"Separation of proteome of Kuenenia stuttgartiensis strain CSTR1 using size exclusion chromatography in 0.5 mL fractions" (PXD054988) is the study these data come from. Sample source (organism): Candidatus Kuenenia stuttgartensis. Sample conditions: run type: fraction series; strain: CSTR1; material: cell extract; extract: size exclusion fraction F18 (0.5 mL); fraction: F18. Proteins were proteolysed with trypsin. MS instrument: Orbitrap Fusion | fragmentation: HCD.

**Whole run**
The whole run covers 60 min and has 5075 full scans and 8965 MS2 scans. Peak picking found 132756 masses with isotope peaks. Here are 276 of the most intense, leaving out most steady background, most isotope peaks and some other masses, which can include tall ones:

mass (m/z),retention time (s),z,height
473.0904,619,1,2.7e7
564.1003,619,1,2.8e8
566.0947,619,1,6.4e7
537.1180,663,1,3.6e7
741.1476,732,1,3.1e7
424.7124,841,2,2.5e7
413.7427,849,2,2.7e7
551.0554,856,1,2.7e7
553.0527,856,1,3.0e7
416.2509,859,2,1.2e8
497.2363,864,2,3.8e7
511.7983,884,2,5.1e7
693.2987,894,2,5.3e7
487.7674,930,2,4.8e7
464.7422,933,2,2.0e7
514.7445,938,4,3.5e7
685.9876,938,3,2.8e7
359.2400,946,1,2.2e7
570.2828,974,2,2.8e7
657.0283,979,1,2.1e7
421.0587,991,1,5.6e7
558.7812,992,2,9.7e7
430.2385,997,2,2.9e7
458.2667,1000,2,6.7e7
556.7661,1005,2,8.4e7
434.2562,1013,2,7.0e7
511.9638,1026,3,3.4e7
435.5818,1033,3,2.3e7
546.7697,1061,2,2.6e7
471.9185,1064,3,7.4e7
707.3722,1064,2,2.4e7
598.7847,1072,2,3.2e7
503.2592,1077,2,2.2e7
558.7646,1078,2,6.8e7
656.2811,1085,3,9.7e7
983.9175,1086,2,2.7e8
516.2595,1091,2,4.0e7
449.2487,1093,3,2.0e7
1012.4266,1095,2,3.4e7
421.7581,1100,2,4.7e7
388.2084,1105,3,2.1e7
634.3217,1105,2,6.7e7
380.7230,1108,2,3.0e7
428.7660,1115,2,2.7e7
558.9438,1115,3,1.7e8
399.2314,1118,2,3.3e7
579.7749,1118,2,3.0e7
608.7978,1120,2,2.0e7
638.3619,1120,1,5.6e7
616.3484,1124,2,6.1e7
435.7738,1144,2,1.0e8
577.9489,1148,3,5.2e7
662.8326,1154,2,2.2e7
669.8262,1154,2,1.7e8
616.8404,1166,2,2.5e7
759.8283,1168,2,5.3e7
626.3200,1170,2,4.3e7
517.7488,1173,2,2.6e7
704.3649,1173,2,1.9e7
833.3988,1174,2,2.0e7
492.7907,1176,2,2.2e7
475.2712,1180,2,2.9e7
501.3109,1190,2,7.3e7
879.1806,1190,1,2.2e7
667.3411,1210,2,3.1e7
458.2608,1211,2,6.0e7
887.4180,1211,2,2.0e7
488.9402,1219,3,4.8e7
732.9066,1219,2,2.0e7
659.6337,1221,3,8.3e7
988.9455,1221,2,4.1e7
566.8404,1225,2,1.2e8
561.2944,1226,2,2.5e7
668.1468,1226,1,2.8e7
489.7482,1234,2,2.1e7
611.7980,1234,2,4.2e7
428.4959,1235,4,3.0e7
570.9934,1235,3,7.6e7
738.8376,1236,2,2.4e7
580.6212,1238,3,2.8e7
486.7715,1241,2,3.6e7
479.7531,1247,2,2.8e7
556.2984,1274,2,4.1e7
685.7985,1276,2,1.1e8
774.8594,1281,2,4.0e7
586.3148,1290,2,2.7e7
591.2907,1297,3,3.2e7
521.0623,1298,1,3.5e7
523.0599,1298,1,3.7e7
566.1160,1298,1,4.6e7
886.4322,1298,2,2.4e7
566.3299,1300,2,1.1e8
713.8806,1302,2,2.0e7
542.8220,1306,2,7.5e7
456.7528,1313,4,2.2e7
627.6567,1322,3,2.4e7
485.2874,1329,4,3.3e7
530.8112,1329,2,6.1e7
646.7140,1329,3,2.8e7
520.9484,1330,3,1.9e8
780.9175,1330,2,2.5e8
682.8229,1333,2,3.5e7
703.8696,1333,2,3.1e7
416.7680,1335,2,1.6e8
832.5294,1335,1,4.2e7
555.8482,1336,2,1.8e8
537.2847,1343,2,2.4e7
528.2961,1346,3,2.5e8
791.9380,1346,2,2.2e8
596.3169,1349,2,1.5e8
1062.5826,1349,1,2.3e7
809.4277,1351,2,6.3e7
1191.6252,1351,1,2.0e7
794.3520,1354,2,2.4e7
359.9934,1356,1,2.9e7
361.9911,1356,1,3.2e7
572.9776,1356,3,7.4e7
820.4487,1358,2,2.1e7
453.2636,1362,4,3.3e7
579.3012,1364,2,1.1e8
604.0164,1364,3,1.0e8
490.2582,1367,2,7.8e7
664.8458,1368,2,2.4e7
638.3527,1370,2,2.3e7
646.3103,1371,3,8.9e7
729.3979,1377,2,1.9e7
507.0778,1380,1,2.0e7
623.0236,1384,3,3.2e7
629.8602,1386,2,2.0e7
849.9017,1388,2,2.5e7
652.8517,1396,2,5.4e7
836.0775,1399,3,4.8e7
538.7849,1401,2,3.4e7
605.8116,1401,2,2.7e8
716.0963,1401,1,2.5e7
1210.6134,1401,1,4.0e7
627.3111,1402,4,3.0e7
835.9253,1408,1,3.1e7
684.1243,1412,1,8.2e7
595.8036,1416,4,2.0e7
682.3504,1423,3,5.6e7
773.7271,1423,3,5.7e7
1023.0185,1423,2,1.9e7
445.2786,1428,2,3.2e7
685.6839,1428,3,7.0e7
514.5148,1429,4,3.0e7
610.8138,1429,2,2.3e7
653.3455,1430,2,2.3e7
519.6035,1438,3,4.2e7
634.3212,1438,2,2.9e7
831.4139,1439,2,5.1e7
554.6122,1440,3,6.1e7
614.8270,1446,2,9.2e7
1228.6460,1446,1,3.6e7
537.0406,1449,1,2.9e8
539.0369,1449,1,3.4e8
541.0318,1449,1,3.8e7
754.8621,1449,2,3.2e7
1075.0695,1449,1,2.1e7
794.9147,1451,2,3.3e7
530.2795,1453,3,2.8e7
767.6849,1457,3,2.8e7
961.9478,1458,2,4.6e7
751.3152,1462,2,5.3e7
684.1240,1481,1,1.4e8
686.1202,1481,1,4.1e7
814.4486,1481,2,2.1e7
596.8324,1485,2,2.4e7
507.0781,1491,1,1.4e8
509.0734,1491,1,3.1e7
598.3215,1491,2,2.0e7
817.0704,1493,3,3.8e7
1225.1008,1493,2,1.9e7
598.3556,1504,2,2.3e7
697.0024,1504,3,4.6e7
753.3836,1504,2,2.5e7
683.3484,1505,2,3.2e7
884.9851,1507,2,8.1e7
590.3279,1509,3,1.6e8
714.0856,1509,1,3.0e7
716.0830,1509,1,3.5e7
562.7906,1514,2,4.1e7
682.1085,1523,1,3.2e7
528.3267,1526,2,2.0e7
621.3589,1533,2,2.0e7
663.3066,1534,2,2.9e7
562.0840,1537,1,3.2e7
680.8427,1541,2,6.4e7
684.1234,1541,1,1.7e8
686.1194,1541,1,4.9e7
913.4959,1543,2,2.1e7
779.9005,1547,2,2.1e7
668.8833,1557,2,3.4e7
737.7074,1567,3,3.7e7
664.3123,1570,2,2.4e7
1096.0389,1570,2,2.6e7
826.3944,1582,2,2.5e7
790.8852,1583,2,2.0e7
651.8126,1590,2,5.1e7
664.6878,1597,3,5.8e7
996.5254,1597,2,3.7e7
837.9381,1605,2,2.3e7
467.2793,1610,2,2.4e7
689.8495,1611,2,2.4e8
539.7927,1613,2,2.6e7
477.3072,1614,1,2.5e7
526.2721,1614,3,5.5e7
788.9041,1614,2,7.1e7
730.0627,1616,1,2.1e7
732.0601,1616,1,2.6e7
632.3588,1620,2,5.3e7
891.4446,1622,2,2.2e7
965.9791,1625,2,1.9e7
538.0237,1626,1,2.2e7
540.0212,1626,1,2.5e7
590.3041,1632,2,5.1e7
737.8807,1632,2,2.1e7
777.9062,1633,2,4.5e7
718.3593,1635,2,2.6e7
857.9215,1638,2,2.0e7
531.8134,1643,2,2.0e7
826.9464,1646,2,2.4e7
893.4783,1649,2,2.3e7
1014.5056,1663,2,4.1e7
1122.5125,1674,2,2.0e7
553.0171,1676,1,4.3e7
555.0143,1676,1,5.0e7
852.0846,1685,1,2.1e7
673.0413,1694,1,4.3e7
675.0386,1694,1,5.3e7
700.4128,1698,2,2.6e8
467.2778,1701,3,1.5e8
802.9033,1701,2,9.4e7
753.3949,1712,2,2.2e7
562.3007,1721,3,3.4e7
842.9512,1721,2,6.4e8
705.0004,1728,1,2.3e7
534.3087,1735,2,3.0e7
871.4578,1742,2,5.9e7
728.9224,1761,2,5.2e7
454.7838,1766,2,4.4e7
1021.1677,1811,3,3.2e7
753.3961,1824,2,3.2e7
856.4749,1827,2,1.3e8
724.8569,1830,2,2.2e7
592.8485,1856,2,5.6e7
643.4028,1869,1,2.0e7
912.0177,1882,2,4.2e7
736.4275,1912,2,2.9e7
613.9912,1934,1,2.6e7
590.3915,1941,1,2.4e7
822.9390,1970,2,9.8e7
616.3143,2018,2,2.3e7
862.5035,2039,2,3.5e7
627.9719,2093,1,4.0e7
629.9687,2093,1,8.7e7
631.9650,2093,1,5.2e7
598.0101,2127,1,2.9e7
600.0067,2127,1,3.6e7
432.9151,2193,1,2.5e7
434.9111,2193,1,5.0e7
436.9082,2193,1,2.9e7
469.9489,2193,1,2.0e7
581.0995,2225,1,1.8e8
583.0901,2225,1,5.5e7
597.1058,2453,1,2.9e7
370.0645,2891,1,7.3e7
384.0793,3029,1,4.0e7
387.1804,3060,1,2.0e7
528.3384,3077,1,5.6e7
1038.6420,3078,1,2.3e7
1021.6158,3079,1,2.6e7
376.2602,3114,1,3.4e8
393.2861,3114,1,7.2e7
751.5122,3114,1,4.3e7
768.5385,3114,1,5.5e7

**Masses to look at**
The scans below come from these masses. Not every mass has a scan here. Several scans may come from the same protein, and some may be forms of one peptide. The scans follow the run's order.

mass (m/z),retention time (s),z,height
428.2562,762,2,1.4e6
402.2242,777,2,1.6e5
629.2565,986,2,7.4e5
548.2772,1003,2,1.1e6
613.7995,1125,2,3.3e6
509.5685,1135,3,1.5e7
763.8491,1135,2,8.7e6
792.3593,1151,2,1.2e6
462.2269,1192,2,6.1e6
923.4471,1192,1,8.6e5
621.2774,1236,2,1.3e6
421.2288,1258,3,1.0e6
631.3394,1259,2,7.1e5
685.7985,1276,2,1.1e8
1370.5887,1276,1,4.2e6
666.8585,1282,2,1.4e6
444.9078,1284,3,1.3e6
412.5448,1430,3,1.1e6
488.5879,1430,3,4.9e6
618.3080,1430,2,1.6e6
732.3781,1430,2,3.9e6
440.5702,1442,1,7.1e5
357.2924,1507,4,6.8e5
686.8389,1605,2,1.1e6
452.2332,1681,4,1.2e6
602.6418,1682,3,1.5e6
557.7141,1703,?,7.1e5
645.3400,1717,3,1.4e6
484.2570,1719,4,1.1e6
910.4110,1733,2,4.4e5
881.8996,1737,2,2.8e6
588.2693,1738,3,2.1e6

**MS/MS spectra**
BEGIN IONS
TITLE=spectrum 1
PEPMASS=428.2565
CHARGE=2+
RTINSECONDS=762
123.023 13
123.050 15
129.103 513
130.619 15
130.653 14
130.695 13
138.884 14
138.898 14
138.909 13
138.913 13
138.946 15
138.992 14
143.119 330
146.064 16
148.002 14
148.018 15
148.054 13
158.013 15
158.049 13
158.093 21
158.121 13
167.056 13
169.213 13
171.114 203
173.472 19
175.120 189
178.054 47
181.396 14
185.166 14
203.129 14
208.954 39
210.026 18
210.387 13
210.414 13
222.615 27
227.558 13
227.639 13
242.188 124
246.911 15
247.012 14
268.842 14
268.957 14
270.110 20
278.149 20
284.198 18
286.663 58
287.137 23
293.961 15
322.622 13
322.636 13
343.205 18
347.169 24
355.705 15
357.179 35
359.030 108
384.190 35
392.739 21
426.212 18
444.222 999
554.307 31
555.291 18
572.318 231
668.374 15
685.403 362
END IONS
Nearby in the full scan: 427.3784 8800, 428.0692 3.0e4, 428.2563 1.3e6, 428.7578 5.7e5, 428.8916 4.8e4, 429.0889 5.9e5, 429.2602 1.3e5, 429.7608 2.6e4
Fragment matches: 175.120 = y1 +R, 347.169 = y3 +GD, 444.222 = y4 +P, 222.615 = y4 2+, 572.318 = y5 +K, 286.663 = y5 2+, 685.403 = y6 +L, 343.205 = y6 2+, 392.739 = y7 2+ +V, 171.114 = b2 +AV, 284.198 = b3 +L, 158.093 = y1-NH3, 426.212 = y4-H2O, 554.307 = y5-H2O, 555.291 = y5-NH3, 278.149 = y5-NH3 2+, 668.374 = y6-NH3, 143.119 = a2, 242.188 = int. LK, 270.110 = int. PGD
Interpretation: AVLKPGDR
Assignment confidence: secure

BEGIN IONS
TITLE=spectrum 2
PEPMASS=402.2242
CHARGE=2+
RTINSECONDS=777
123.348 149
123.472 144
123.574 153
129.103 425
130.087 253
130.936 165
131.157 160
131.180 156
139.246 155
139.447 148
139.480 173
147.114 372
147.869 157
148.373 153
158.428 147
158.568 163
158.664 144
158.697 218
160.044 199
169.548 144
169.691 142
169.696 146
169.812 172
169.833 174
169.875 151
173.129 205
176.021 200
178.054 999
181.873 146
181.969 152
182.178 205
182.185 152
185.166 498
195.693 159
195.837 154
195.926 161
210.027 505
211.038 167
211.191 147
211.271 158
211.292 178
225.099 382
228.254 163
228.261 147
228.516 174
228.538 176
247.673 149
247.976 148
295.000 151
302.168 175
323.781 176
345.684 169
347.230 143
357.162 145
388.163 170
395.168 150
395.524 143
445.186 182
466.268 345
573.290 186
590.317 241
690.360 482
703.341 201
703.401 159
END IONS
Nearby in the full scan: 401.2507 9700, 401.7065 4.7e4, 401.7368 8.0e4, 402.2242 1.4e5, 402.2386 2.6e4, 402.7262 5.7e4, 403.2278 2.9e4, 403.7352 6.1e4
Fragment matches: 147.114 = y1 +K, 466.268 = y4 +YGV, 302.168 = y5 2+ +H, 690.360 = y6 +S, 345.684 = y6 2+, 129.103 = y1-H2O, 130.087 = y1-NH3, 173.129 = a2
Interpretation: ISHYGVK
Assignment confidence: probable

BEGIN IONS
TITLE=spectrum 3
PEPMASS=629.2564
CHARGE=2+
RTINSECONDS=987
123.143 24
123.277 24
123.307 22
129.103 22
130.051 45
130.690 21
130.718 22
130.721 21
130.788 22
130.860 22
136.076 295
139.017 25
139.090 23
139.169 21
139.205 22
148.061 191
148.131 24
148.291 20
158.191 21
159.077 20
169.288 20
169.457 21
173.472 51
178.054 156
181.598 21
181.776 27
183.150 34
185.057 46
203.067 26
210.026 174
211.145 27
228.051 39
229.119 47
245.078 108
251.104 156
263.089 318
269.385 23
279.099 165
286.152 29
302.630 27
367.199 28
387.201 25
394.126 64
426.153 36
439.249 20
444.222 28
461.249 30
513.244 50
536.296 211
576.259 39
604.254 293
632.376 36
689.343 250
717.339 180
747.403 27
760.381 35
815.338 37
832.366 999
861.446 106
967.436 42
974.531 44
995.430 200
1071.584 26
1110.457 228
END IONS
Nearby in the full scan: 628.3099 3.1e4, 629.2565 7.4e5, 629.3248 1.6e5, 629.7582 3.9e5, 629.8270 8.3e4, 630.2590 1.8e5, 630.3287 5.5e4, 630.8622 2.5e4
Fragment matches: 148.061 = y1 +E, 263.089 = y2 +D, 426.153 = y3 +Y, 286.152 = b2 +RE, 387.201 = b3 +T, 444.222 = b4 +G, 604.254 = b5 +C[Carbamidomethyl], 302.630 = b5 2+, 717.339 = b6 +I, 832.366 = b7 +D, 995.430 = b8 +Y, 1110.457 = b9 +D, 130.051 = y1-H2O, 245.078 = y2-H2O, 815.338 = b7-NH3, 576.259 = a5, 689.343 = a6, 967.436 = a8, 159.077 = int. TG, 229.119 = int. ID, 251.104 = int. DY-CO, 279.099 = int. DY, 394.126 = int. DYD, 136.076 = immonium Y
Interpretation: RETGC[Carbamidomethyl]IDYDE
Assignment confidence: secure

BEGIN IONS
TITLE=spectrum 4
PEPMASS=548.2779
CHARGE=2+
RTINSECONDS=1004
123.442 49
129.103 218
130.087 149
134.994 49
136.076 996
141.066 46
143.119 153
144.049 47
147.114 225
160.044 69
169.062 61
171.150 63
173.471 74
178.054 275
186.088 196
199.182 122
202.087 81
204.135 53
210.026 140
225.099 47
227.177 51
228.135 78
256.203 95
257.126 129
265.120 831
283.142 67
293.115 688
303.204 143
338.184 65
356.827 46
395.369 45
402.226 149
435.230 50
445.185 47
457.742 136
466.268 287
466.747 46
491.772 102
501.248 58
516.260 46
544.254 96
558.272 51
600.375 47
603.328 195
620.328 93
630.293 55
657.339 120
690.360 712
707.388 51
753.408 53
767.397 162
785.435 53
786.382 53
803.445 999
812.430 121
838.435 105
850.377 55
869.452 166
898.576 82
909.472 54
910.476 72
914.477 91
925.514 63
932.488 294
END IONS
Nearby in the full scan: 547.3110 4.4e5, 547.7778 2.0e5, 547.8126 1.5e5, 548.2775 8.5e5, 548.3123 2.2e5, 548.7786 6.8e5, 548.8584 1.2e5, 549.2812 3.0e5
Relative to scan 2, the neutral mass is about 292.11 Da heavier. The peaks in common include that scan's y1, y4 and y6.
Fragment matches: 147.114 = y1 +K, 303.204 = y3 +GV, 466.268 = y4 +Y, 603.328 = y5 +H, 690.360 = y6 +S, 803.445 = y7 +I, 402.226 = y7 2+, 932.488 = y8 +E, 466.747 = y8 2+, 293.115 = b2 +YE, 630.293 = b5 +ISH, 850.377 = b7 +YG, 129.103 = y1-H2O, 130.087 = y1-NH3, 785.435 = y7-H2O, 914.477 = y8-H2O, 457.742 = y8-H2O 2+, 265.120 = a2, 225.099 = int. SH, 338.184 = int. ISH, 445.185 = int. SHYG, 501.248 = int. ISHY, 136.076 = immonium Y
Interpretation: YEISHYGVK
Assignment confidence: secure

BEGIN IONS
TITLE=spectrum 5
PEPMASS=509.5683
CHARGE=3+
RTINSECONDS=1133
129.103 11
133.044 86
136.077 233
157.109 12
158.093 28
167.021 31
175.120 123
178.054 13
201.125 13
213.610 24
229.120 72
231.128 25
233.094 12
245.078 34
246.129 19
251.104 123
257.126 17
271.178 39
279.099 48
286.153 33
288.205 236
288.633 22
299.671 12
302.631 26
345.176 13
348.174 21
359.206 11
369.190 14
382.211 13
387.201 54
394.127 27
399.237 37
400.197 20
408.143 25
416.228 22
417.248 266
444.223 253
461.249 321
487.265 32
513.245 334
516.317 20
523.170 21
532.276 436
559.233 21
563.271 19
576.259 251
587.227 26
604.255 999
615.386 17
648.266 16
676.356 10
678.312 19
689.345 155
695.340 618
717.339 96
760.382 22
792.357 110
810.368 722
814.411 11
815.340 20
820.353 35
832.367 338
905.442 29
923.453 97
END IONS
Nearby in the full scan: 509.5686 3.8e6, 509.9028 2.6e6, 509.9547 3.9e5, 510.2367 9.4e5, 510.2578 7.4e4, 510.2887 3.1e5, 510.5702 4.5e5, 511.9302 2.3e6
Relative to scan 3, this peptide measures about 269.18 Da heavier. Recurring here: scan 3's b2, b3, b4, b5, b5 2+, b6 and b7. Moved by the same mass: that scan's y1 to 417.248 (y3 here), y2 to 532.276 (y4 here), y3 to 695.340 (y5 here).
Fragment matches: 175.120 = y1 +R, 288.205 = y2 +L, 417.248 = y3 +E, 532.276 = y4 +D, 695.340 = y5 +Y, 348.174 = y5 2+, 810.368 = y6 +D, 923.453 = y7 +I, 286.153 = b2 +RE, 387.201 = b3 +T, 444.223 = b4 +G, 604.255 = b5 +C[Carbamidomethyl], 302.631 = b5 2+, 717.339 = b6 +I, 832.367 = b7 +D, 157.109 = y1-H2O, 158.093 = y1-NH3, 271.178 = y2-NH3, 399.237 = y3-H2O, 678.312 = y5-NH3, 792.357 = y6-H2O, 905.442 = y7-H2O, 369.190 = b3-H2O, 213.610 = b4-H2O 2+, 587.227 = b5-NH3, 815.340 = b7-NH3, 359.206 = a3, 416.228 = a4, 576.259 = a5, 689.345 = a6, 201.125 = int. ID-CO, 229.120 = int. ID, 245.078 = int. DE, 251.104 = int. DY-CO, 279.099 = int. DY, 394.127 = int. DYD, 408.143 = int. YDE, 523.170 = int. DYDE, 133.044 = immonium C(cam), 136.077 = immonium Y
Interpretation: RETGC[Carbamidomethyl]IDYDELR
Assignment confidence: secure

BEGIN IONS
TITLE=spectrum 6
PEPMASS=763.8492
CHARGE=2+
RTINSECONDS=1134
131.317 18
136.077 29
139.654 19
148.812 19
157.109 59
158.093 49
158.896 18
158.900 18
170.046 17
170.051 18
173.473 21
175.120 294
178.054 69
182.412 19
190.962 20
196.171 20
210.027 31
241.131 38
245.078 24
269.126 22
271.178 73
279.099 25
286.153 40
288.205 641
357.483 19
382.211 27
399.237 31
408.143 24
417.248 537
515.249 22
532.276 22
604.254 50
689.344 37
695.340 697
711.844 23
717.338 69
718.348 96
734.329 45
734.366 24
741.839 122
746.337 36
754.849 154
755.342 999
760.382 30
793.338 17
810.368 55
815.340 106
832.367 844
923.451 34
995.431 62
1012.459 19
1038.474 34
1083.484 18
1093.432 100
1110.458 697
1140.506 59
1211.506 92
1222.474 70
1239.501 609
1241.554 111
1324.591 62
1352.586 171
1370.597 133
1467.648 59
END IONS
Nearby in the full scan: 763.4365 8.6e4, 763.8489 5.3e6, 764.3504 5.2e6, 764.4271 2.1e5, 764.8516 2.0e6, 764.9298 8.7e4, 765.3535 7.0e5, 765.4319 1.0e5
The same neutral mass as scan 5, at another charge and at about the same time. The peaks in common include that scan's b7, y1, y2, y3, y4, y5, y6 and y7.
Fragment matches: 175.120 = y1 +R, 288.205 = y2 +L, 417.248 = y3 +E, 532.276 = y4 +D, 695.340 = y5 +Y, 810.368 = y6 +D, 923.451 = y7 +I, 1083.484 = y8 +C[Carbamidomethyl], 1140.506 = y9 +G, 1241.554 = y10 +T, 1370.597 = y11 +E, 286.153 = b2 +RE, 604.254 = b5 +TGC[Carbamidomethyl], 717.338 = b6 +I, 832.367 = b7 +D, 995.431 = b8 +Y, 1110.458 = b9 +D, 1239.501 = b10 +E, 1352.586 = b11 +L, 157.109 = y1-H2O, 158.093 = y1-NH3, 271.178 = y2-NH3, 399.237 = y3-H2O, 515.249 = y4-NH3, 793.338 = y6-NH3, 269.126 = b2-NH3, 815.340 = b7-NH3, 1093.432 = b9-NH3, 1222.474 = b10-NH3, 689.344 = a6, 1211.506 = a10, 1324.591 = a11, 754.849 = p-H2O 2+, 755.342 = p-NH3 2+, 245.078 = int. DE, 279.099 = int. DY, 408.143 = int. YDE, 136.077 = immonium Y
Interpretation: RETGC[Carbamidomethyl]IDYDELR
Assignment confidence: secure

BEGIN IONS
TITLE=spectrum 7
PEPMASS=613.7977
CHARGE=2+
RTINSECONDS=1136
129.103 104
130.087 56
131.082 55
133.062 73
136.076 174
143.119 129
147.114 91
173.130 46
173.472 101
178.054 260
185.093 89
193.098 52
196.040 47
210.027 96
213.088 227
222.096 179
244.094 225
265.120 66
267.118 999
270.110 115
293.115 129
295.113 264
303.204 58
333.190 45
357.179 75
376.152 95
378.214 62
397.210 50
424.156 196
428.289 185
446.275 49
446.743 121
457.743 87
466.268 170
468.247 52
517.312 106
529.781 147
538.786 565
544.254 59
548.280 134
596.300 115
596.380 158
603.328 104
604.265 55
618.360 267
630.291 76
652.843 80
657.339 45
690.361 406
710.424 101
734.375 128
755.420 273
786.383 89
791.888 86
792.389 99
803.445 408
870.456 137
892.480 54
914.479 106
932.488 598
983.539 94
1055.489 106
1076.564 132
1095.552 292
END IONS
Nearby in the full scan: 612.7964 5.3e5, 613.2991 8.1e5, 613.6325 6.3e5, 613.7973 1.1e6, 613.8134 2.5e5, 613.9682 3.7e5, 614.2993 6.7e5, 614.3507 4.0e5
Against scan 4, the neutral mass is about 131.04 Da heavier. Recurring here: that scan's y1, y3, y4, y5, y6, y7 and y8. Shifted by that mass: that scan's b2 to 424.156 (b3 here).
Fragment matches: 147.114 = y1 +K, 303.204 = y3 +GV, 466.268 = y4 +Y, 603.328 = y5 +H, 690.361 = y6 +S, 803.445 = y7 +I, 932.488 = y8 +E, 1095.552 = y9 +Y, 548.280 = y9 2+, 295.113 = b2 +MY, 424.156 = b3 +E, 129.103 = y1-H2O, 130.087 = y1-NH3, 914.479 = y8-H2O, 457.743 = y8-H2O 2+, 267.118 = a2, 265.120 = int. YE-CO, 293.115 = int. YE, 136.076 = immonium Y
Interpretation: MYEISHYGVK
Assignment confidence: secure

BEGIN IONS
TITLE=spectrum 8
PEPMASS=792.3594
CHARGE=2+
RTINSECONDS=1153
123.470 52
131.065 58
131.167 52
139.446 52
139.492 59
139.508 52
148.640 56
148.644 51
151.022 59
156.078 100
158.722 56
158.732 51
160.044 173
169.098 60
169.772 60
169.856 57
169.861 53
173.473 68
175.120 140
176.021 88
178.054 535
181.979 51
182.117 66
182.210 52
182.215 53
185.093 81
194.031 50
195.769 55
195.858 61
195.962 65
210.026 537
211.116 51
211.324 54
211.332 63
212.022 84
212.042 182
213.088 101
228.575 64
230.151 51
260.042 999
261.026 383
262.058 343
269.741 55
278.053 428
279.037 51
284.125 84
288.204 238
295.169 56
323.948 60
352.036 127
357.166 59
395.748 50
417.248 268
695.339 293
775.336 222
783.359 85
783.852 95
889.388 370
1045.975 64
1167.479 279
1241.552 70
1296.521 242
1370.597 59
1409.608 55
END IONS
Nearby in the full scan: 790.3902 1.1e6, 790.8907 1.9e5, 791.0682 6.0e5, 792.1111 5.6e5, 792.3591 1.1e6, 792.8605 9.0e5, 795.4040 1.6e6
Compared with scan 6, the neutral mass is about 57.02 Da heavier. The peaks in common include scan 6's y1, y2, y3, y5, y10 and y11. Shifted by that mass: scan 6's b7 to 889.388, b9 to 1167.479, b10 to 1296.521, b11 to 1409.608.
Fragment matches: 175.120 = y1 +R, 288.204 = y2 +L, 417.248 = y3 +E, 695.339 = y5 +YD, 1241.552 = y10, 1370.597 = y11 +E, 889.388 = b7, 1167.479 = b9 +YD, 1296.521 = b10 +E, 1409.608 = b11 +L, 783.359 = p-H2O 2+, 783.852 = p-NH3 2+
Interpretation: [Carbamidomethyl]-RETGC[Carbamidomethyl]IDYDELR
Assignment confidence: favoured

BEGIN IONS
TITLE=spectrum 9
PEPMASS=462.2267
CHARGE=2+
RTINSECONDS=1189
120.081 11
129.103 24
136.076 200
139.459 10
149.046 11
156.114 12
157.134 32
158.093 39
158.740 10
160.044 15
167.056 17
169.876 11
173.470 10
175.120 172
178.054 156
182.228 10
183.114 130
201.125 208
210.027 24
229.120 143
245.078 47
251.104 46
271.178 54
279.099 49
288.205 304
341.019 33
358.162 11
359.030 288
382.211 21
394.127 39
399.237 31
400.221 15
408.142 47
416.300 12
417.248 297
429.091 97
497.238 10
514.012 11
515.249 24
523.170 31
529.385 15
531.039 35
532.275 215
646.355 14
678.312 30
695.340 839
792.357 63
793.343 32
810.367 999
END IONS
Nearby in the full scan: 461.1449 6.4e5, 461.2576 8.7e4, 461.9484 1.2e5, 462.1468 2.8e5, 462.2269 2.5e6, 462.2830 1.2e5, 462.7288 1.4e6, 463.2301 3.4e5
Relative to scan 5, the neutral mass is about 603.24 Da lighter. Recurring here: scan 5's y1, y2, y3, y4, y5 and y6. Shifted by that mass: scan 5's b7 to 229.120 (b2 here).
Fragment matches: 175.120 = y1 +R, 288.205 = y2 +L, 417.248 = y3 +E, 532.275 = y4 +D, 695.340 = y5 +Y, 810.367 = y6 +D, 229.120 = b2 +ID, 158.093 = y1-NH3, 271.178 = y2-NH3, 399.237 = y3-H2O, 400.221 = y3-NH3, 515.249 = y4-NH3, 678.312 = y5-NH3, 792.357 = y6-H2O, 793.343 = y6-NH3, 201.125 = a2, 245.078 = int. DE, 251.104 = int. DY-CO, 279.099 = int. DY, 358.162 = int. DEL, 394.127 = int. DYD, 408.142 = int. YDE, 523.170 = int. DYDE, 136.076 = immonium Y
Interpretation: IDYDELR
Assignment confidence: secure

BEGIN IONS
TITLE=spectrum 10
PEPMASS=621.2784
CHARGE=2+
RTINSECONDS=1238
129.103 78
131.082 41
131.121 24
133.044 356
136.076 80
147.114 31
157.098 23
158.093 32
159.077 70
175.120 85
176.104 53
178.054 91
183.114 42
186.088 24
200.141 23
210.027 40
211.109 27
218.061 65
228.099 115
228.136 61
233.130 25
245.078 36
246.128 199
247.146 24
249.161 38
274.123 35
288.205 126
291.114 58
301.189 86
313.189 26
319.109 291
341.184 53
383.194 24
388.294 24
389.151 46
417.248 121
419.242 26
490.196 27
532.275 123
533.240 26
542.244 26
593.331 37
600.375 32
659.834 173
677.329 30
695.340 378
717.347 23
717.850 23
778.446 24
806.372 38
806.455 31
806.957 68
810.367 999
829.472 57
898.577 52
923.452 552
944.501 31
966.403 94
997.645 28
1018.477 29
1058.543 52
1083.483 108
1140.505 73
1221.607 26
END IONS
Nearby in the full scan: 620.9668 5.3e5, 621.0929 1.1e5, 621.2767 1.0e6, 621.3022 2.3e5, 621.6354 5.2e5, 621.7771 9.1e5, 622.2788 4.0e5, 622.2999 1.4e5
Compared with scan 5, this peptide measures about 285.14 Da lighter. The peaks in common include that scan's y1, y2, y3, y4, y5, y6 and y7. Moved by the same mass: that scan's b4 to 159.077 (b2 here), b5 to 319.109 (b3 here).
Fragment matches: 175.120 = y1 +R, 288.205 = y2 +L, 417.248 = y3 +E, 532.275 = y4 +D, 695.340 = y5 +Y, 810.367 = y6 +D, 923.452 = y7 +I, 1083.483 = y8 +C[Carbamidomethyl], 542.244 = y8 2+, 1140.505 = y9 +G, 159.077 = b2 +TG, 319.109 = b3 +C[Carbamidomethyl], 158.093 = y1-NH3, 677.329 = y5-H2O, 533.240 = y8-H2O 2+, 131.082 = a2, 291.114 = a3, 218.061 = int. GC[Carbamidomethyl], 245.078 = int. DE, 246.128 = int. C[Carbamidomethyl]I-CO, 274.123 = int. C[Carbamidomethyl]I, 389.151 = int. C[Carbamidomethyl]ID, 133.044 = immonium C(cam), 136.076 = immonium Y
Interpretation: TGC[Carbamidomethyl]IDYDELR
Assignment confidence: secure

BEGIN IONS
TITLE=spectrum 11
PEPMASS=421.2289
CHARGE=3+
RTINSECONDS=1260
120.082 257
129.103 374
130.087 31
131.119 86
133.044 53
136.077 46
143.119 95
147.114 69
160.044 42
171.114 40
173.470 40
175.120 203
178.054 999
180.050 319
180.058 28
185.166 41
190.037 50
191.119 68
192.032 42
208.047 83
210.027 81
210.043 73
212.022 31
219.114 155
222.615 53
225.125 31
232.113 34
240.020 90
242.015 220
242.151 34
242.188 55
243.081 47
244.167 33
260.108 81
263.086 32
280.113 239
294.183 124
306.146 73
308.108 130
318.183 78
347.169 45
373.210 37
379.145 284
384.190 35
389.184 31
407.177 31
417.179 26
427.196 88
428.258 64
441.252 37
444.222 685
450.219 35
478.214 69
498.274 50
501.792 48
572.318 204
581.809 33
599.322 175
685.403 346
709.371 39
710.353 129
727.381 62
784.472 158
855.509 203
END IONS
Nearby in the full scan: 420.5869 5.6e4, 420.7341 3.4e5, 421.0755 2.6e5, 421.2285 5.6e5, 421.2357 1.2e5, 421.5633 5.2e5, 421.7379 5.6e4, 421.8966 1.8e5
Relative to scan 1, this peptide measures about 406.17 Da heavier. Shared peaks include scan 1's y1, y3, y4, y4 2+, y5 and y6.
Fragment matches: 175.120 = y1 +R, 347.169 = y3 +GD, 444.222 = y4 +P, 222.615 = y4 2+, 572.318 = y5 +K, 685.403 = y6 +L, 784.472 = y7 +V, 855.509 = y8 +A, 428.258 = y8 2+, 501.792 = y9 2+ +F, 581.809 = y10 2+ +C[Carbamidomethyl], 260.108 = b2 +VC[Carbamidomethyl], 407.177 = b3 +F, 478.214 = b4 +A, 427.196 = y4-NH3, 232.113 = a2, 450.219 = a4, 318.183 = int. FAV, 379.145 = int. C[Carbamidomethyl]FA, 120.082 = immonium F, 133.044 = immonium C(cam)
Interpretation: VC[Carbamidomethyl]FAVLKPGDR
Assignment confidence: secure

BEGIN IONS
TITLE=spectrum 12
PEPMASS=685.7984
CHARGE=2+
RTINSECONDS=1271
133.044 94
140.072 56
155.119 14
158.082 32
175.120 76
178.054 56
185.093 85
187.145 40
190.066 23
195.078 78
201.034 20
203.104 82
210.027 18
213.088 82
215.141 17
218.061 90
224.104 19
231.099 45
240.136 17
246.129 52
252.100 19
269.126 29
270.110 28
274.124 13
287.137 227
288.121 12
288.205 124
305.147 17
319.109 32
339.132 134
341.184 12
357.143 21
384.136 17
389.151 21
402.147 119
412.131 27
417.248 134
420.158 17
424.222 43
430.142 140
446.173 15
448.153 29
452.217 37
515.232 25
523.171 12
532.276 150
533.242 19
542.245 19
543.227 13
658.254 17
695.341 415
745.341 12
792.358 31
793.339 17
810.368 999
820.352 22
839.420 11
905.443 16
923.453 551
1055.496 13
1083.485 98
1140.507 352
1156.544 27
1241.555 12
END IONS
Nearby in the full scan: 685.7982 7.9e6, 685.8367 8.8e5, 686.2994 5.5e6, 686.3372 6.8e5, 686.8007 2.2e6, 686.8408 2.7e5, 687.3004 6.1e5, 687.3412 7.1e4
Against scan 10, the neutral mass is about 129.04 Da heavier. Shared peaks include scan 10's y3, y4, y5, y6, y7, y8, y8 2+ and y9. Shifted by that mass: scan 10's b2 to 288.121 (b3 here), b3 to 448.153 (b4 here).
Fragment matches: 175.120 = y1 +R, 288.205 = y2 +L, 417.248 = y3 +E, 532.276 = y4 +D, 695.341 = y5 +Y, 810.368 = y6 +D, 923.453 = y7 +I, 1083.485 = y8 +C[Carbamidomethyl], 542.245 = y8 2+, 1140.507 = y9 +G, 1241.555 = y10 +T, 231.099 = b2 +ET, 288.121 = b3 +G, 448.153 = b4 +C[Carbamidomethyl], 792.358 = y6-H2O, 793.339 = y6-NH3, 905.443 = y7-H2O, 533.242 = y8-H2O 2+, 213.088 = b2-H2O, 270.110 = b3-H2O, 430.142 = b4-H2O, 543.227 = b5-H2O, 658.254 = b6-H2O, 203.104 = a2, 420.158 = a4, 190.066 = int. GC[Carbamidomethyl]-CO, 218.061 = int. GC[Carbamidomethyl], 246.129 = int. C[Carbamidomethyl]I-CO, 274.124 = int. C[Carbamidomethyl]I, 319.109 = int. TGC[Carbamidomethyl], 389.151 = int. C[Carbamidomethyl]ID, 446.173 = int. GC[Carbamidomethyl]ID, 523.171 = int. DYDE, 133.044 = immonium C(cam)
Interpretation: ETGC[Carbamidomethyl]IDYDELR
Assignment confidence: secure

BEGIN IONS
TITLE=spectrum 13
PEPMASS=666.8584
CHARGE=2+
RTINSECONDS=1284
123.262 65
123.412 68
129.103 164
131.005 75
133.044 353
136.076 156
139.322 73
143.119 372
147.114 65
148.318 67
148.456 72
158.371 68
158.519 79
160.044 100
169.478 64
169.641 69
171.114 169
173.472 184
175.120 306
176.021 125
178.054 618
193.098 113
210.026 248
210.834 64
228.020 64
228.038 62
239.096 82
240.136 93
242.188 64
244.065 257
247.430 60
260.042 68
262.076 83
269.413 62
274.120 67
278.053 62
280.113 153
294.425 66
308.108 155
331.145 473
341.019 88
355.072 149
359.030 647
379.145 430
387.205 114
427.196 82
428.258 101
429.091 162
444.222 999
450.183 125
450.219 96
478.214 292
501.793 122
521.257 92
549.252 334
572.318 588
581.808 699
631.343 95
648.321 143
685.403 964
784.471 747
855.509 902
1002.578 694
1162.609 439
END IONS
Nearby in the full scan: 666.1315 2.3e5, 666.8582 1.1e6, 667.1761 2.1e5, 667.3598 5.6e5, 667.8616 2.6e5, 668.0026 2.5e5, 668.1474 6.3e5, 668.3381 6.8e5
Against scan 11, this peptide measures about 71.04 Da heavier. Recurring here: scan 11's y4, y5, y6, y7, y8, y8 2+, y9 2+ and y10 2+. Shifted by that mass: scan 11's b2 to 331.145 (b3 here), b3 to 478.214 (b4 here), b4 to 549.252 (b5 here).
Fragment matches: 175.120 = y1 +R, 444.222 = y4 +PGD, 572.318 = y5 +K, 685.403 = y6 +L, 784.471 = y7 +V, 855.509 = y8 +A, 428.258 = y8 2+, 1002.578 = y9 +F, 501.793 = y9 2+, 1162.609 = y10 +C[Carbamidomethyl], 581.808 = y10 2+, 631.343 = y11 2+ +V, 171.114 = b2 +AV, 331.145 = b3 +C[Carbamidomethyl], 478.214 = b4 +F, 549.252 = b5 +A, 648.321 = b6 +V, 427.196 = y4-NH3, 143.119 = a2, 450.219 = a4, 521.257 = a5, 242.188 = int. LK, 280.113 = int. C[Carbamidomethyl]F-CO, 308.108 = int. C[Carbamidomethyl]F, 379.145 = int. C[Carbamidomethyl]FA, 133.044 = immonium C(cam)
Interpretation: AVC[Carbamidomethyl]FAVLKPGDR
Assignment confidence: secure

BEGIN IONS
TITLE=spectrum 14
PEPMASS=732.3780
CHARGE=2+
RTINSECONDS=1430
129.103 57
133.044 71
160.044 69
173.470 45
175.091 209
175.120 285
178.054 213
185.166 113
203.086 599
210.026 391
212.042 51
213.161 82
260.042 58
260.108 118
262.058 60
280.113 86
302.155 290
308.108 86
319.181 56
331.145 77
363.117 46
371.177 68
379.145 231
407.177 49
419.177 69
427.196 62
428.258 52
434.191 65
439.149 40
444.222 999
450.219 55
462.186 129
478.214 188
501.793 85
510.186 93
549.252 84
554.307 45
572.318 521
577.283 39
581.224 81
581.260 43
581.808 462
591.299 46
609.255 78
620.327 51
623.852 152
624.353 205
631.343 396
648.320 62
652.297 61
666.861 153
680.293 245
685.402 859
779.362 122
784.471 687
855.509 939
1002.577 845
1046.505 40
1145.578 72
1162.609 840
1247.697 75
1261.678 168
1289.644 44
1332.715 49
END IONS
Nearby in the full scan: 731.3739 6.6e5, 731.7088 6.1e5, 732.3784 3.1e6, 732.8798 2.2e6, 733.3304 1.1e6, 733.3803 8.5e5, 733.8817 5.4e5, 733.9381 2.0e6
Against scan 13, the neutral mass is about 131.04 Da heavier. The peaks in common include that scan's y7, y8, y8 2+, y9, y9 2+, y10, y10 2+ and y11 2+. Moved by the same mass: that scan's b2 to 302.155 (b3 here), b3 to 462.186 (b4 here), b4 to 609.255 (b5 here), b5 to 680.293 (b6 here), b6 to 779.362 (b7 here).
Fragment matches: 175.120 = y1 +R, 444.222 = y4 +PGD, 572.318 = y5 +K, 685.402 = y6 +L, 784.471 = y7 +V, 855.509 = y8 +A, 428.258 = y8 2+, 1002.577 = y9 +F, 501.793 = y9 2+, 1162.609 = y10 +C[Carbamidomethyl], 581.808 = y10 2+, 1261.678 = y11 +V, 631.343 = y11 2+, 1332.715 = y12 +A, 666.861 = y12 2+, 203.086 = b2 +MA, 302.155 = b3 +V, 462.186 = b4 +C[Carbamidomethyl], 609.255 = b5 +F, 680.293 = b6 +A, 779.362 = b7 +V, 1289.644 = b12, 427.196 = y4-NH3, 554.307 = y5-H2O, 1145.578 = y10-NH3, 175.091 = a2, 434.191 = a4, 581.260 = a5, 652.297 = a6, 185.166 = int. VL-CO, 213.161 = int. VL, 260.108 = int. VC[Carbamidomethyl], 280.113 = int. C[Carbamidomethyl]F-CO, 308.108 = int. C[Carbamidomethyl]F, 331.145 = int. AVC[Carbamidomethyl], 379.145 = int. C[Carbamidomethyl]FA, 407.177 = int. VC[Carbamidomethyl]F, 478.214 = int. AVC[Carbamidomethyl]F, 133.044 = immonium C(cam)
Interpretation: MAVC[Carbamidomethyl]FAVLKPGDR
Assignment confidence: secure

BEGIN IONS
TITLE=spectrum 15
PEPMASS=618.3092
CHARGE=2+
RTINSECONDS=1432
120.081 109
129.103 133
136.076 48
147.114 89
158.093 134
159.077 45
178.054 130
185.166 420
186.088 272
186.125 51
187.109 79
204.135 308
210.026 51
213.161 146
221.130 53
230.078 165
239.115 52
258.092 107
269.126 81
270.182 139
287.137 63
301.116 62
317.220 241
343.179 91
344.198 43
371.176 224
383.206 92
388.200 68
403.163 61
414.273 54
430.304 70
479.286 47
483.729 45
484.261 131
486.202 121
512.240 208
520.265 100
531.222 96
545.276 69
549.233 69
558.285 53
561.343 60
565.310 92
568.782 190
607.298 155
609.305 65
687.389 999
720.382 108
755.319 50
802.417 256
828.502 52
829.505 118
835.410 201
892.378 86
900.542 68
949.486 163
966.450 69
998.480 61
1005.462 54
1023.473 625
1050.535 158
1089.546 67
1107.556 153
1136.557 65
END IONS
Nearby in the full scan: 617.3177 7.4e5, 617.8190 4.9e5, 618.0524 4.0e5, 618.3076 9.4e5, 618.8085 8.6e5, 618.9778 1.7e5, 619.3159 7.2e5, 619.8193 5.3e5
Fragment matches: 383.206 = y4, 520.265 = y5 +H, 607.298 = y6 +S, 720.382 = y7 +L, 835.410 = y8 +D, 966.450 = y9 +M, 483.729 = y9 2+, 1023.473 = y10 +G, 512.240 = y10 2+, 1136.557 = y11 +L, 568.782 = y11 2+, 213.161 = b2 +VL, 270.182 = b3 +G, 1005.462 = y10-H2O, 185.166 = a2, 609.305 = p-H2O 2+
Interpretation: VLGMDLSHGGHL
Assignment confidence: probable

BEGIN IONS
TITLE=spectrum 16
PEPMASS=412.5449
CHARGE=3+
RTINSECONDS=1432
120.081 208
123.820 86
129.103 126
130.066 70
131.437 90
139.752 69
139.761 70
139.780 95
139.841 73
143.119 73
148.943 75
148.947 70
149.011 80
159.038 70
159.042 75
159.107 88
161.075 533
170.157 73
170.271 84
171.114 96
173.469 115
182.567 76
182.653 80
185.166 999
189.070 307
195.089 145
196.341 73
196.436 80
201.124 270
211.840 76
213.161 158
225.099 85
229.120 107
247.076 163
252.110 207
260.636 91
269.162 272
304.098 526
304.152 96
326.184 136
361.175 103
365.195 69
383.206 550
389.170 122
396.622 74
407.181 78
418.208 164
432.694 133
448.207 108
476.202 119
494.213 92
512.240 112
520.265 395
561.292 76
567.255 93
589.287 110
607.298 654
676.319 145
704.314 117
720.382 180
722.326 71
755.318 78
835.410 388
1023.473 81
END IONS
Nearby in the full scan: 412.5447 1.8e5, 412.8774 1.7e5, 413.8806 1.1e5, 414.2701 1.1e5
Same neutral mass as scan 15, in a different charge state and at about the same time. Shared peaks include scan 15's b2, y4, y5, y6, y7, y8, y10 and y10 2+.
Fragment matches: 269.162 = y2 +HL, 326.184 = y3 +G, 383.206 = y4 +G, 520.265 = y5 +H, 260.636 = y5 2+, 607.298 = y6 +S, 304.152 = y6 2+, 720.382 = y7 +L, 835.410 = y8 +D, 418.208 = y8 2+, 1023.473 = y10 +GM, 512.240 = y10 2+, 213.161 = b2 +VL, 365.195 = y4-H2O, 589.287 = y6-H2O, 185.166 = a2, 143.119 = int. LG-CO, 161.075 = int. GM-CO, 171.114 = int. LG, 189.070 = int. GM, 195.089 = int. HG, 201.124 = int. LS, 225.099 = int. SH, 229.120 = int. DL, 247.076 = int. MD, 252.110 = int. HGG, 304.098 = int. GMD, 389.170 = int. HGGH
Interpretation: VLGMDLSHGGHL
Assignment confidence: secure

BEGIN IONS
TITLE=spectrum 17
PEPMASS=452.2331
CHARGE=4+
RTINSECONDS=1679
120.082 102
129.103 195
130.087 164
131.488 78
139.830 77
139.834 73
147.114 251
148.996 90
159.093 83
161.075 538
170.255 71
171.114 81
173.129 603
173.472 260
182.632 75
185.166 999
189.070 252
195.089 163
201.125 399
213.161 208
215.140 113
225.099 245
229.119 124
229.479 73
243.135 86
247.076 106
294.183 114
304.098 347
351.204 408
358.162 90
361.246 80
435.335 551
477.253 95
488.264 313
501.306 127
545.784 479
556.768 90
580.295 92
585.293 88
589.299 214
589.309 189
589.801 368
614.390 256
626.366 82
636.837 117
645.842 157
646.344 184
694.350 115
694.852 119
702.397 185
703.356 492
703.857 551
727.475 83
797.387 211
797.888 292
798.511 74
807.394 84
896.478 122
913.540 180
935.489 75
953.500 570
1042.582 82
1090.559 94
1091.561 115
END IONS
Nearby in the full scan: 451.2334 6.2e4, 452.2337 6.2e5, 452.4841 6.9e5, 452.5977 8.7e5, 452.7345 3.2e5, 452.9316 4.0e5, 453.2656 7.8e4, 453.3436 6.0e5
Relative to scan 16, the neutral mass is about 570.29 Da heavier. Recurring here: scan 16's b2. Moved by the same mass, divided by the ion's charge: that scan's y3 to 896.478 (y8 here), y4 to 953.500 (y9 here), y5 to 1090.559 (y10 here), y5 2+ to 545.784 (y10 2+ here), y6 2+ to 589.299 (y11 2+ here).
Fragment matches: 147.114 = y1 +K, 294.183 = y2 +F, 351.204 = y3 +G, 488.264 = y4 +H, 589.309 = y5 +T, 702.397 = y6 +L, 896.478 = y8 +GH, 953.500 = y9 +G, 477.253 = y9 2+, 1090.559 = y10 +H, 545.784 = y10 2+, 589.299 = y11 2+ +S, 645.842 = y12 2+ +L, 703.356 = y13 2+ +D, 797.387 = y15 2+ +GM, 213.161 = b2 +VL, 129.103 = y1-H2O, 130.087 = y1-NH3, 935.489 = y9-H2O, 580.295 = y11-H2O 2+, 636.837 = y12-H2O 2+, 694.350 = y13-H2O 2+, 185.166 = a2, 161.075 = int. GM-CO, 171.114 = int. LG, 173.129 = int. LS-CO, 189.070 = int. GM, 195.089 = int. HG, 201.125 = int. LS, 215.140 = int. LT, 225.099 = int. SH, 229.119 = int. DL, 247.076 = int. MD, 304.098 = int. GMD, 120.082 = immonium F, 646.344 = y12 2+ isotope, 694.852 = y13-H2O 2+ isotope, 703.857 = y13 2+ isotope, 797.888 = y15 2+ isotope, 1091.561 = y10 isotope
Interpretation: VLGMDLSHGGHLTHGFK
Assignment confidence: secure

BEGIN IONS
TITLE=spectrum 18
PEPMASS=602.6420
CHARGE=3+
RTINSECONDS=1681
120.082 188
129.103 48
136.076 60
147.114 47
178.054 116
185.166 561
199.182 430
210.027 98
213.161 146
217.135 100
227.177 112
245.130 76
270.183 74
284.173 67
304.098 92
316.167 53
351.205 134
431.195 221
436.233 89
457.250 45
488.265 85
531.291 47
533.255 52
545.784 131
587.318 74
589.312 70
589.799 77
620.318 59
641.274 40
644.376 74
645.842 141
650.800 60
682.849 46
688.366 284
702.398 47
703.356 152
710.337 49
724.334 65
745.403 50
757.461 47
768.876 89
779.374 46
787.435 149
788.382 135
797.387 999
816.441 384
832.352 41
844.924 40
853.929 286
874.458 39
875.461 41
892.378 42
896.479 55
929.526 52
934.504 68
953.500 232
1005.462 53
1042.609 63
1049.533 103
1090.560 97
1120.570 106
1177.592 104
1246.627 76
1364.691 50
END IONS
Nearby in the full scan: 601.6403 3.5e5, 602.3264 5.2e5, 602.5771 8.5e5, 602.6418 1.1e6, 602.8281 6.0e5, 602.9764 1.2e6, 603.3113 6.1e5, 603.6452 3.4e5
The same neutral mass as scan 17, in a different charge state and at about the same time. Shared peaks include scan 17's y6, y8, y9, y10, y10 2+, y12 2+, y13 2+ and y15 2+.
Fragment matches: 147.114 = y1 +K, 351.205 = y3 +GF, 488.265 = y4 +H, 589.312 = y5 +T, 702.398 = y6 +L, 896.479 = y8 +GH, 953.500 = y9 +G, 1090.560 = y10 +H, 545.784 = y10 2+, 1177.592 = y11 +S, 645.842 = y12 2+ +L, 703.356 = y13 2+ +D, 768.876 = y14 2+ +M, 797.387 = y15 2+ +G, 853.929 = y16 2+ +L, 213.161 = b2 +VL, 270.183 = b3 +G, 129.103 = y1-H2O, 788.382 = y15-H2O 2+, 844.924 = y16-H2O 2+, 185.166 = a2, 304.098 = int. GMD, 120.082 = immonium F
Interpretation: VLGMDLSHGGHLTHGFK
Assignment confidence: secure

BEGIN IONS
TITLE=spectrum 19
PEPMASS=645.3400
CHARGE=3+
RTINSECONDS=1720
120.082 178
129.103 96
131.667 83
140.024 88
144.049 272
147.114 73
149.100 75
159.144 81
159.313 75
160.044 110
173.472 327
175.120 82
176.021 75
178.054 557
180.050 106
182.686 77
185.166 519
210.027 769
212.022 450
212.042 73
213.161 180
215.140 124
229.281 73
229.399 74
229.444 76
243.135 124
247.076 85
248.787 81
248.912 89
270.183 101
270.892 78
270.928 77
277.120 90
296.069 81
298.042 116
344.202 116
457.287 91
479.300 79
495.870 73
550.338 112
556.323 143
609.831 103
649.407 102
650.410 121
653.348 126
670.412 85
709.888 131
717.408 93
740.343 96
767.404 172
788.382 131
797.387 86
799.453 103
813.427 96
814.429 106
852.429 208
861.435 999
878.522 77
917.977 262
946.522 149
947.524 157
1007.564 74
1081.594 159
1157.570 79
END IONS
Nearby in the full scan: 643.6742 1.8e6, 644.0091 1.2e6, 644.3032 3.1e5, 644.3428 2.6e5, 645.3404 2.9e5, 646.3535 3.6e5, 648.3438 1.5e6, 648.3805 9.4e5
Relative to scan 18, this peptide measures about 128.09 Da heavier. The peaks in common include that scan's b2, b3 and y1. Moved by the same mass, divided by the ion's charge: scan 18's y3 to 479.300 (y4 here), y5 to 717.408 (y6 here), y9 to 1081.594 (y10 here), y10 2+ to 609.831 (y11 2+ here), y12 2+ to 709.888 (y13 2+ here).
Fragment matches: 147.114 = y1 +K, 479.300 = y4 +GFK, 717.408 = y6 +TH, 1081.594 = y10, 609.831 = y11 2+ +H, 653.348 = y12 2+ +S, 709.888 = y13 2+ +L, 767.404 = y14 2+ +D, 861.435 = y16 2+ +GM, 917.977 = y17 2+ +L, 213.161 = b2 +VL, 270.183 = b3 +G, 129.103 = y1-H2O, 852.429 = y16-H2O 2+, 185.166 = a2, 120.082 = immonium F
Interpretation: VLGMDLSHGGHLTHGFKK
Assignment confidence: secure

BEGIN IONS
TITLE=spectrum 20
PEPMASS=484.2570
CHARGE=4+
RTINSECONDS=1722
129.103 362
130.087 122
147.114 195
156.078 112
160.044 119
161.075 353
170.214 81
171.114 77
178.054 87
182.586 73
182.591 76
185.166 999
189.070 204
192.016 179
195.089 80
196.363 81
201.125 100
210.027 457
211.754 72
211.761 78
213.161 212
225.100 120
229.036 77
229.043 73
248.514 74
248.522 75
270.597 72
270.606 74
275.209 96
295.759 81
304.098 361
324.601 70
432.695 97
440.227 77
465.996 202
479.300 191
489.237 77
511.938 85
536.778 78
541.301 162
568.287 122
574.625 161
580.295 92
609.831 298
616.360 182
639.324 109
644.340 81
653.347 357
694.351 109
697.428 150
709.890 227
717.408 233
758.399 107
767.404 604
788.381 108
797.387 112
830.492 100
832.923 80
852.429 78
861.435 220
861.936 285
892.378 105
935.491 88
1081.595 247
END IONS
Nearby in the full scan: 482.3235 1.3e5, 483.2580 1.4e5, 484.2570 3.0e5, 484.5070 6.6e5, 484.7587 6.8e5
The same neutral mass as scan 19, at another charge and at about the same time. Recurring here: scan 19's y4, y6, y10, y11 2+, y12 2+, y13 2+, y14 2+ and y16 2+.
Fragment matches: 147.114 = y1 +K, 275.209 = y2 +K, 479.300 = y4 +GF, 616.360 = y5 +H, 717.408 = y6 +T, 830.492 = y7 +L, 1081.595 = y10 +GGH, 541.301 = y10 2+, 609.831 = y11 2+ +H, 653.347 = y12 2+ +S, 709.890 = y13 2+ +L, 767.404 = y14 2+ +D, 511.938 = y14 3+, 832.923 = y15 2+ +M, 861.435 = y16 2+ +G, 574.625 = y16 3+, 213.161 = b2 +VL, 440.227 = b13 3+, 129.103 = y1-H2O, 130.087 = y1-NH3, 644.340 = y12-H2O 2+, 758.399 = y14-H2O 2+, 852.429 = y16-H2O 2+, 185.166 = a2, 161.075 = int. GM-CO, 171.114 = int. LG, 189.070 = int. GM, 195.089 = int. HG, 201.125 = int. LS, 225.100 = int. SH, 304.098 = int. GMD, 861.936 = y16 2+ isotope
Interpretation: VLGMDLSHGGHLTHGFKK
Assignment confidence: secure

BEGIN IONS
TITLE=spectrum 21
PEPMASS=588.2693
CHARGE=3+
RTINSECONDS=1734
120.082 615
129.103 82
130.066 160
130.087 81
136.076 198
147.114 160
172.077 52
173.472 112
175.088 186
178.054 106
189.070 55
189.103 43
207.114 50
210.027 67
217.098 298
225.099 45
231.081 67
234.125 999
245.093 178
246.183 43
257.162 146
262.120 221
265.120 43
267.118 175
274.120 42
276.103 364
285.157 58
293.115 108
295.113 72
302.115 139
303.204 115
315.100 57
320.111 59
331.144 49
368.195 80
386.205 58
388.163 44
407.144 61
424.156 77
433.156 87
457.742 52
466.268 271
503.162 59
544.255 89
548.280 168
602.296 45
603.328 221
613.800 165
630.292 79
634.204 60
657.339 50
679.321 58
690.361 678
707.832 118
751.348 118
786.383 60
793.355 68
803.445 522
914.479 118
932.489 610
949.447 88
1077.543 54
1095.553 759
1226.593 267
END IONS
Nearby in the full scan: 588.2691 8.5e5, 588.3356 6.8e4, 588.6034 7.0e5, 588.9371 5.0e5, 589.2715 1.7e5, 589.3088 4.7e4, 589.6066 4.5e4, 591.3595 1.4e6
Relative to scan 7, this peptide measures about 536.21 Da heavier. Recurring here: that scan's y3, y4, y5, y6, y7, y8, y9 and y9 2+.
Fragment matches: 147.114 = y1 +K, 246.183 = y2 +V, 303.204 = y3 +G, 466.268 = y4 +Y, 603.328 = y5 +H, 690.361 = y6 +S, 803.445 = y7 +I, 932.489 = y8 +E, 1095.553 = y9 +Y, 548.280 = y9 2+, 1226.593 = y10 +M, 613.800 = y10 2+, 679.321 = y11 2+ +M, 707.832 = y12 2+ +G, 751.348 = y13 2+ +S, 262.120 = b2 +NF, 129.103 = y1-H2O, 130.087 = y1-NH3, 914.479 = y8-H2O, 457.742 = y8-H2O 2+, 1077.543 = y9-H2O, 245.093 = b2-NH3, 331.144 = b3-H2O, 388.163 = b4-H2O, 234.125 = a2, 189.070 = int. GM, 225.099 = int. SH, 265.120 = int. YE-CO, 267.118 = int. MY-CO, 276.103 = int. SGM, 293.115 = int. YE, 295.113 = int. MY, 320.111 = int. GMM, 407.144 = int. SGMM, 424.156 = int. MYE, 120.082 = immonium F, 136.076 = immonium Y
Interpretation: NFSGMMYEISHYGVK
Assignment confidence: secure

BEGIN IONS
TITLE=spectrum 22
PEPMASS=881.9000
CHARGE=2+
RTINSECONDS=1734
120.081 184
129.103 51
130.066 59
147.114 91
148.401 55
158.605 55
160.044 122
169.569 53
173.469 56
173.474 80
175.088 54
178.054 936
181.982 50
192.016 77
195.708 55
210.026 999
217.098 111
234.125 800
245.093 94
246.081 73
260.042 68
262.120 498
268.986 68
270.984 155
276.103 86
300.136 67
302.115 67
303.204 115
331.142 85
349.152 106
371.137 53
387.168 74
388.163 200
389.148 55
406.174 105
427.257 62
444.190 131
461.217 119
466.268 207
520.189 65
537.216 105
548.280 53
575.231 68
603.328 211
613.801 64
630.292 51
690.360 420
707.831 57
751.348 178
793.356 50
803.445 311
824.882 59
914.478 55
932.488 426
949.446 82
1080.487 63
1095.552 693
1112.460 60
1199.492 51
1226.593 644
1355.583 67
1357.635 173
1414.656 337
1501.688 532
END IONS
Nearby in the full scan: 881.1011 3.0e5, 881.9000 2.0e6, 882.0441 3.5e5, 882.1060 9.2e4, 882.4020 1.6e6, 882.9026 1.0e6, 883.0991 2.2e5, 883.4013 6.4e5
Same neutral mass as scan 21, at another charge and at about the same time. The peaks in common include that scan's y7, y8, y9, y9 2+, y10, y10 2+, y12 2+ and y13 2+.
Fragment matches: 147.114 = y1 +K, 303.204 = y3 +GV, 466.268 = y4 +Y, 603.328 = y5 +H, 690.360 = y6 +S, 803.445 = y7 +I, 932.488 = y8 +E, 1095.552 = y9 +Y, 548.280 = y9 2+, 1226.593 = y10 +M, 613.801 = y10 2+, 1357.635 = y11 +M, 1414.656 = y12 +G, 707.831 = y12 2+, 1501.688 = y13 +S, 751.348 = y13 2+, 824.882 = y14 2+ +F, 262.120 = b2 +NF, 349.152 = b3 +S, 406.174 = b4 +G, 537.216 = b5 +M, 129.103 = y1-H2O, 914.478 = y8-H2O, 245.093 = b2-NH3, 331.142 = b3-H2O, 388.163 = b4-H2O, 389.148 = b4-NH3, 520.189 = b5-NH3, 234.125 = a2, 276.103 = int. SGM, 120.081 = immonium F
Interpretation: NFSGMMYEISHYGVK
Assignment confidence: secure

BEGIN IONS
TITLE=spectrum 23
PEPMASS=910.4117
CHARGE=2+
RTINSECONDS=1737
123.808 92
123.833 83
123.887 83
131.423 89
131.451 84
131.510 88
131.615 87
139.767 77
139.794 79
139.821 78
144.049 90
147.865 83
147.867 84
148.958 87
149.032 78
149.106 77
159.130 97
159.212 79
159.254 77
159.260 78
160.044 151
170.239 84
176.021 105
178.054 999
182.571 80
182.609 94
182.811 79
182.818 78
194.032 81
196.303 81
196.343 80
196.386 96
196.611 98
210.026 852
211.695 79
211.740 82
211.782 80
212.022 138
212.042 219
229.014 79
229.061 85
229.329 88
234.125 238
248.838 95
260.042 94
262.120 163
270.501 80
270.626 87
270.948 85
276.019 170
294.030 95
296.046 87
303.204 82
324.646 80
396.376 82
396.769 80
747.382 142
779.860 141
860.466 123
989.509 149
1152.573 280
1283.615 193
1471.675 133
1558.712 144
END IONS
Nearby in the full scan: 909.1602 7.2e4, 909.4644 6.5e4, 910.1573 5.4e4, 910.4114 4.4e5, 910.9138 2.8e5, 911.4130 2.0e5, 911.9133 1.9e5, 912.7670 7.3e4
Compared with scan 21, the neutral mass is about 57.02 Da heavier. Recurring here: that scan's b2 and y3. Shifted by that mass: that scan's y6 to 747.382, y7 to 860.466, y8 to 989.509, y9 to 1152.573, y10 to 1283.615.
Fragment matches: 303.204 = y3 +GVK, 747.382 = y6 +SH[Carbamidomethyl]Y, 860.466 = y7 +I, 989.509 = y8 +E, 1152.573 = y9 +Y, 1283.615 = y10 +M, 1471.675 = y12 +GM, 1558.712 = y13 +S, 779.860 = y13 2+, 262.120 = b2 +NF, 234.125 = a2
Interpretation: NFSGMMYEISH[Carbamidomethyl]YGVK
Assignment confidence: favoured

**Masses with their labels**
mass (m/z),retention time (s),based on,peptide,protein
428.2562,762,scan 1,AVLKPGDR,glyA
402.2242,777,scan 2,ISHYGVK,glyA
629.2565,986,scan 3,RETGC[Carbamidomethyl]IDYDE,glyA
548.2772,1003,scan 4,YEISHYGVK,glyA
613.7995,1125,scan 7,MYEISHYGVK,glyA
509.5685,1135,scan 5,RETGC[Carbamidomethyl]IDYDELR,glyA
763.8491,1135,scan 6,RETGC[Carbamidomethyl]IDYDELR,glyA
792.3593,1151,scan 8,[Carbamidomethyl]-RETGC[Carbamidomethyl]IDYDELR (uncertain),"glyA, if the peptide is right"
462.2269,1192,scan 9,IDYDELR,glyA
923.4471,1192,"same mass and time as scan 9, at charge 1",IDYDELR,glyA
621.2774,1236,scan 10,TGC[Carbamidomethyl]IDYDELR,glyA
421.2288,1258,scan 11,VC[Carbamidomethyl]FAVLKPGDR,glyA
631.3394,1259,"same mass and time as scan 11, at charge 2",VC[Carbamidomethyl]FAVLKPGDR,glyA
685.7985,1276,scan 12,ETGC[Carbamidomethyl]IDYDELR,glyA
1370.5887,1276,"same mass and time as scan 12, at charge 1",ETGC[Carbamidomethyl]IDYDELR,glyA
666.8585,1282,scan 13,AVC[Carbamidomethyl]FAVLKPGDR,glyA
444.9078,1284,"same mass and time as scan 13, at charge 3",AVC[Carbamidomethyl]FAVLKPGDR,glyA
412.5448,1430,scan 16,VLGMDLSHGGHL,glyA
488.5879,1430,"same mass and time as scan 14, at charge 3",MAVC[Carbamidomethyl]FAVLKPGDR,glyA
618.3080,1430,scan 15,VLGMDLSHGGHL,glyA
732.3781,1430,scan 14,MAVC[Carbamidomethyl]FAVLKPGDR,glyA
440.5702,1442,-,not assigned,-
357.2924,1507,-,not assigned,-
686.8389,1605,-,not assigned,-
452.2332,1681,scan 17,VLGMDLSHGGHLTHGFK,glyA
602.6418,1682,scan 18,VLGMDLSHGGHLTHGFK,glyA
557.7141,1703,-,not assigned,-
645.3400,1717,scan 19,VLGMDLSHGGHLTHGFKK,glyA
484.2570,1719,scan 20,VLGMDLSHGGHLTHGFKK,glyA
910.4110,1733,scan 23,NFSGMMYEISH[Carbamidomethyl]YGVK (uncertain),"glyA, if the peptide is right"
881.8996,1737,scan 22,NFSGMMYEISHYGVK,glyA
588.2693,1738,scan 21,NFSGMMYEISHYGVK,glyA

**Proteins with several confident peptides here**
- Scans 1, 2, 3, 4, 5, 6, 7, 9, 10, 11, 12, 13, 14, 15, 16, 17, 18, 19, 20, 21 and 22: 16 peptides of Serine hydroxymethyltransferase (glyA, A0A2C9CE24, Kuenenia stuttgartiensis). These scans cover residues 99-156 of its 419 residues. Scans 8 and 23 may belong here too.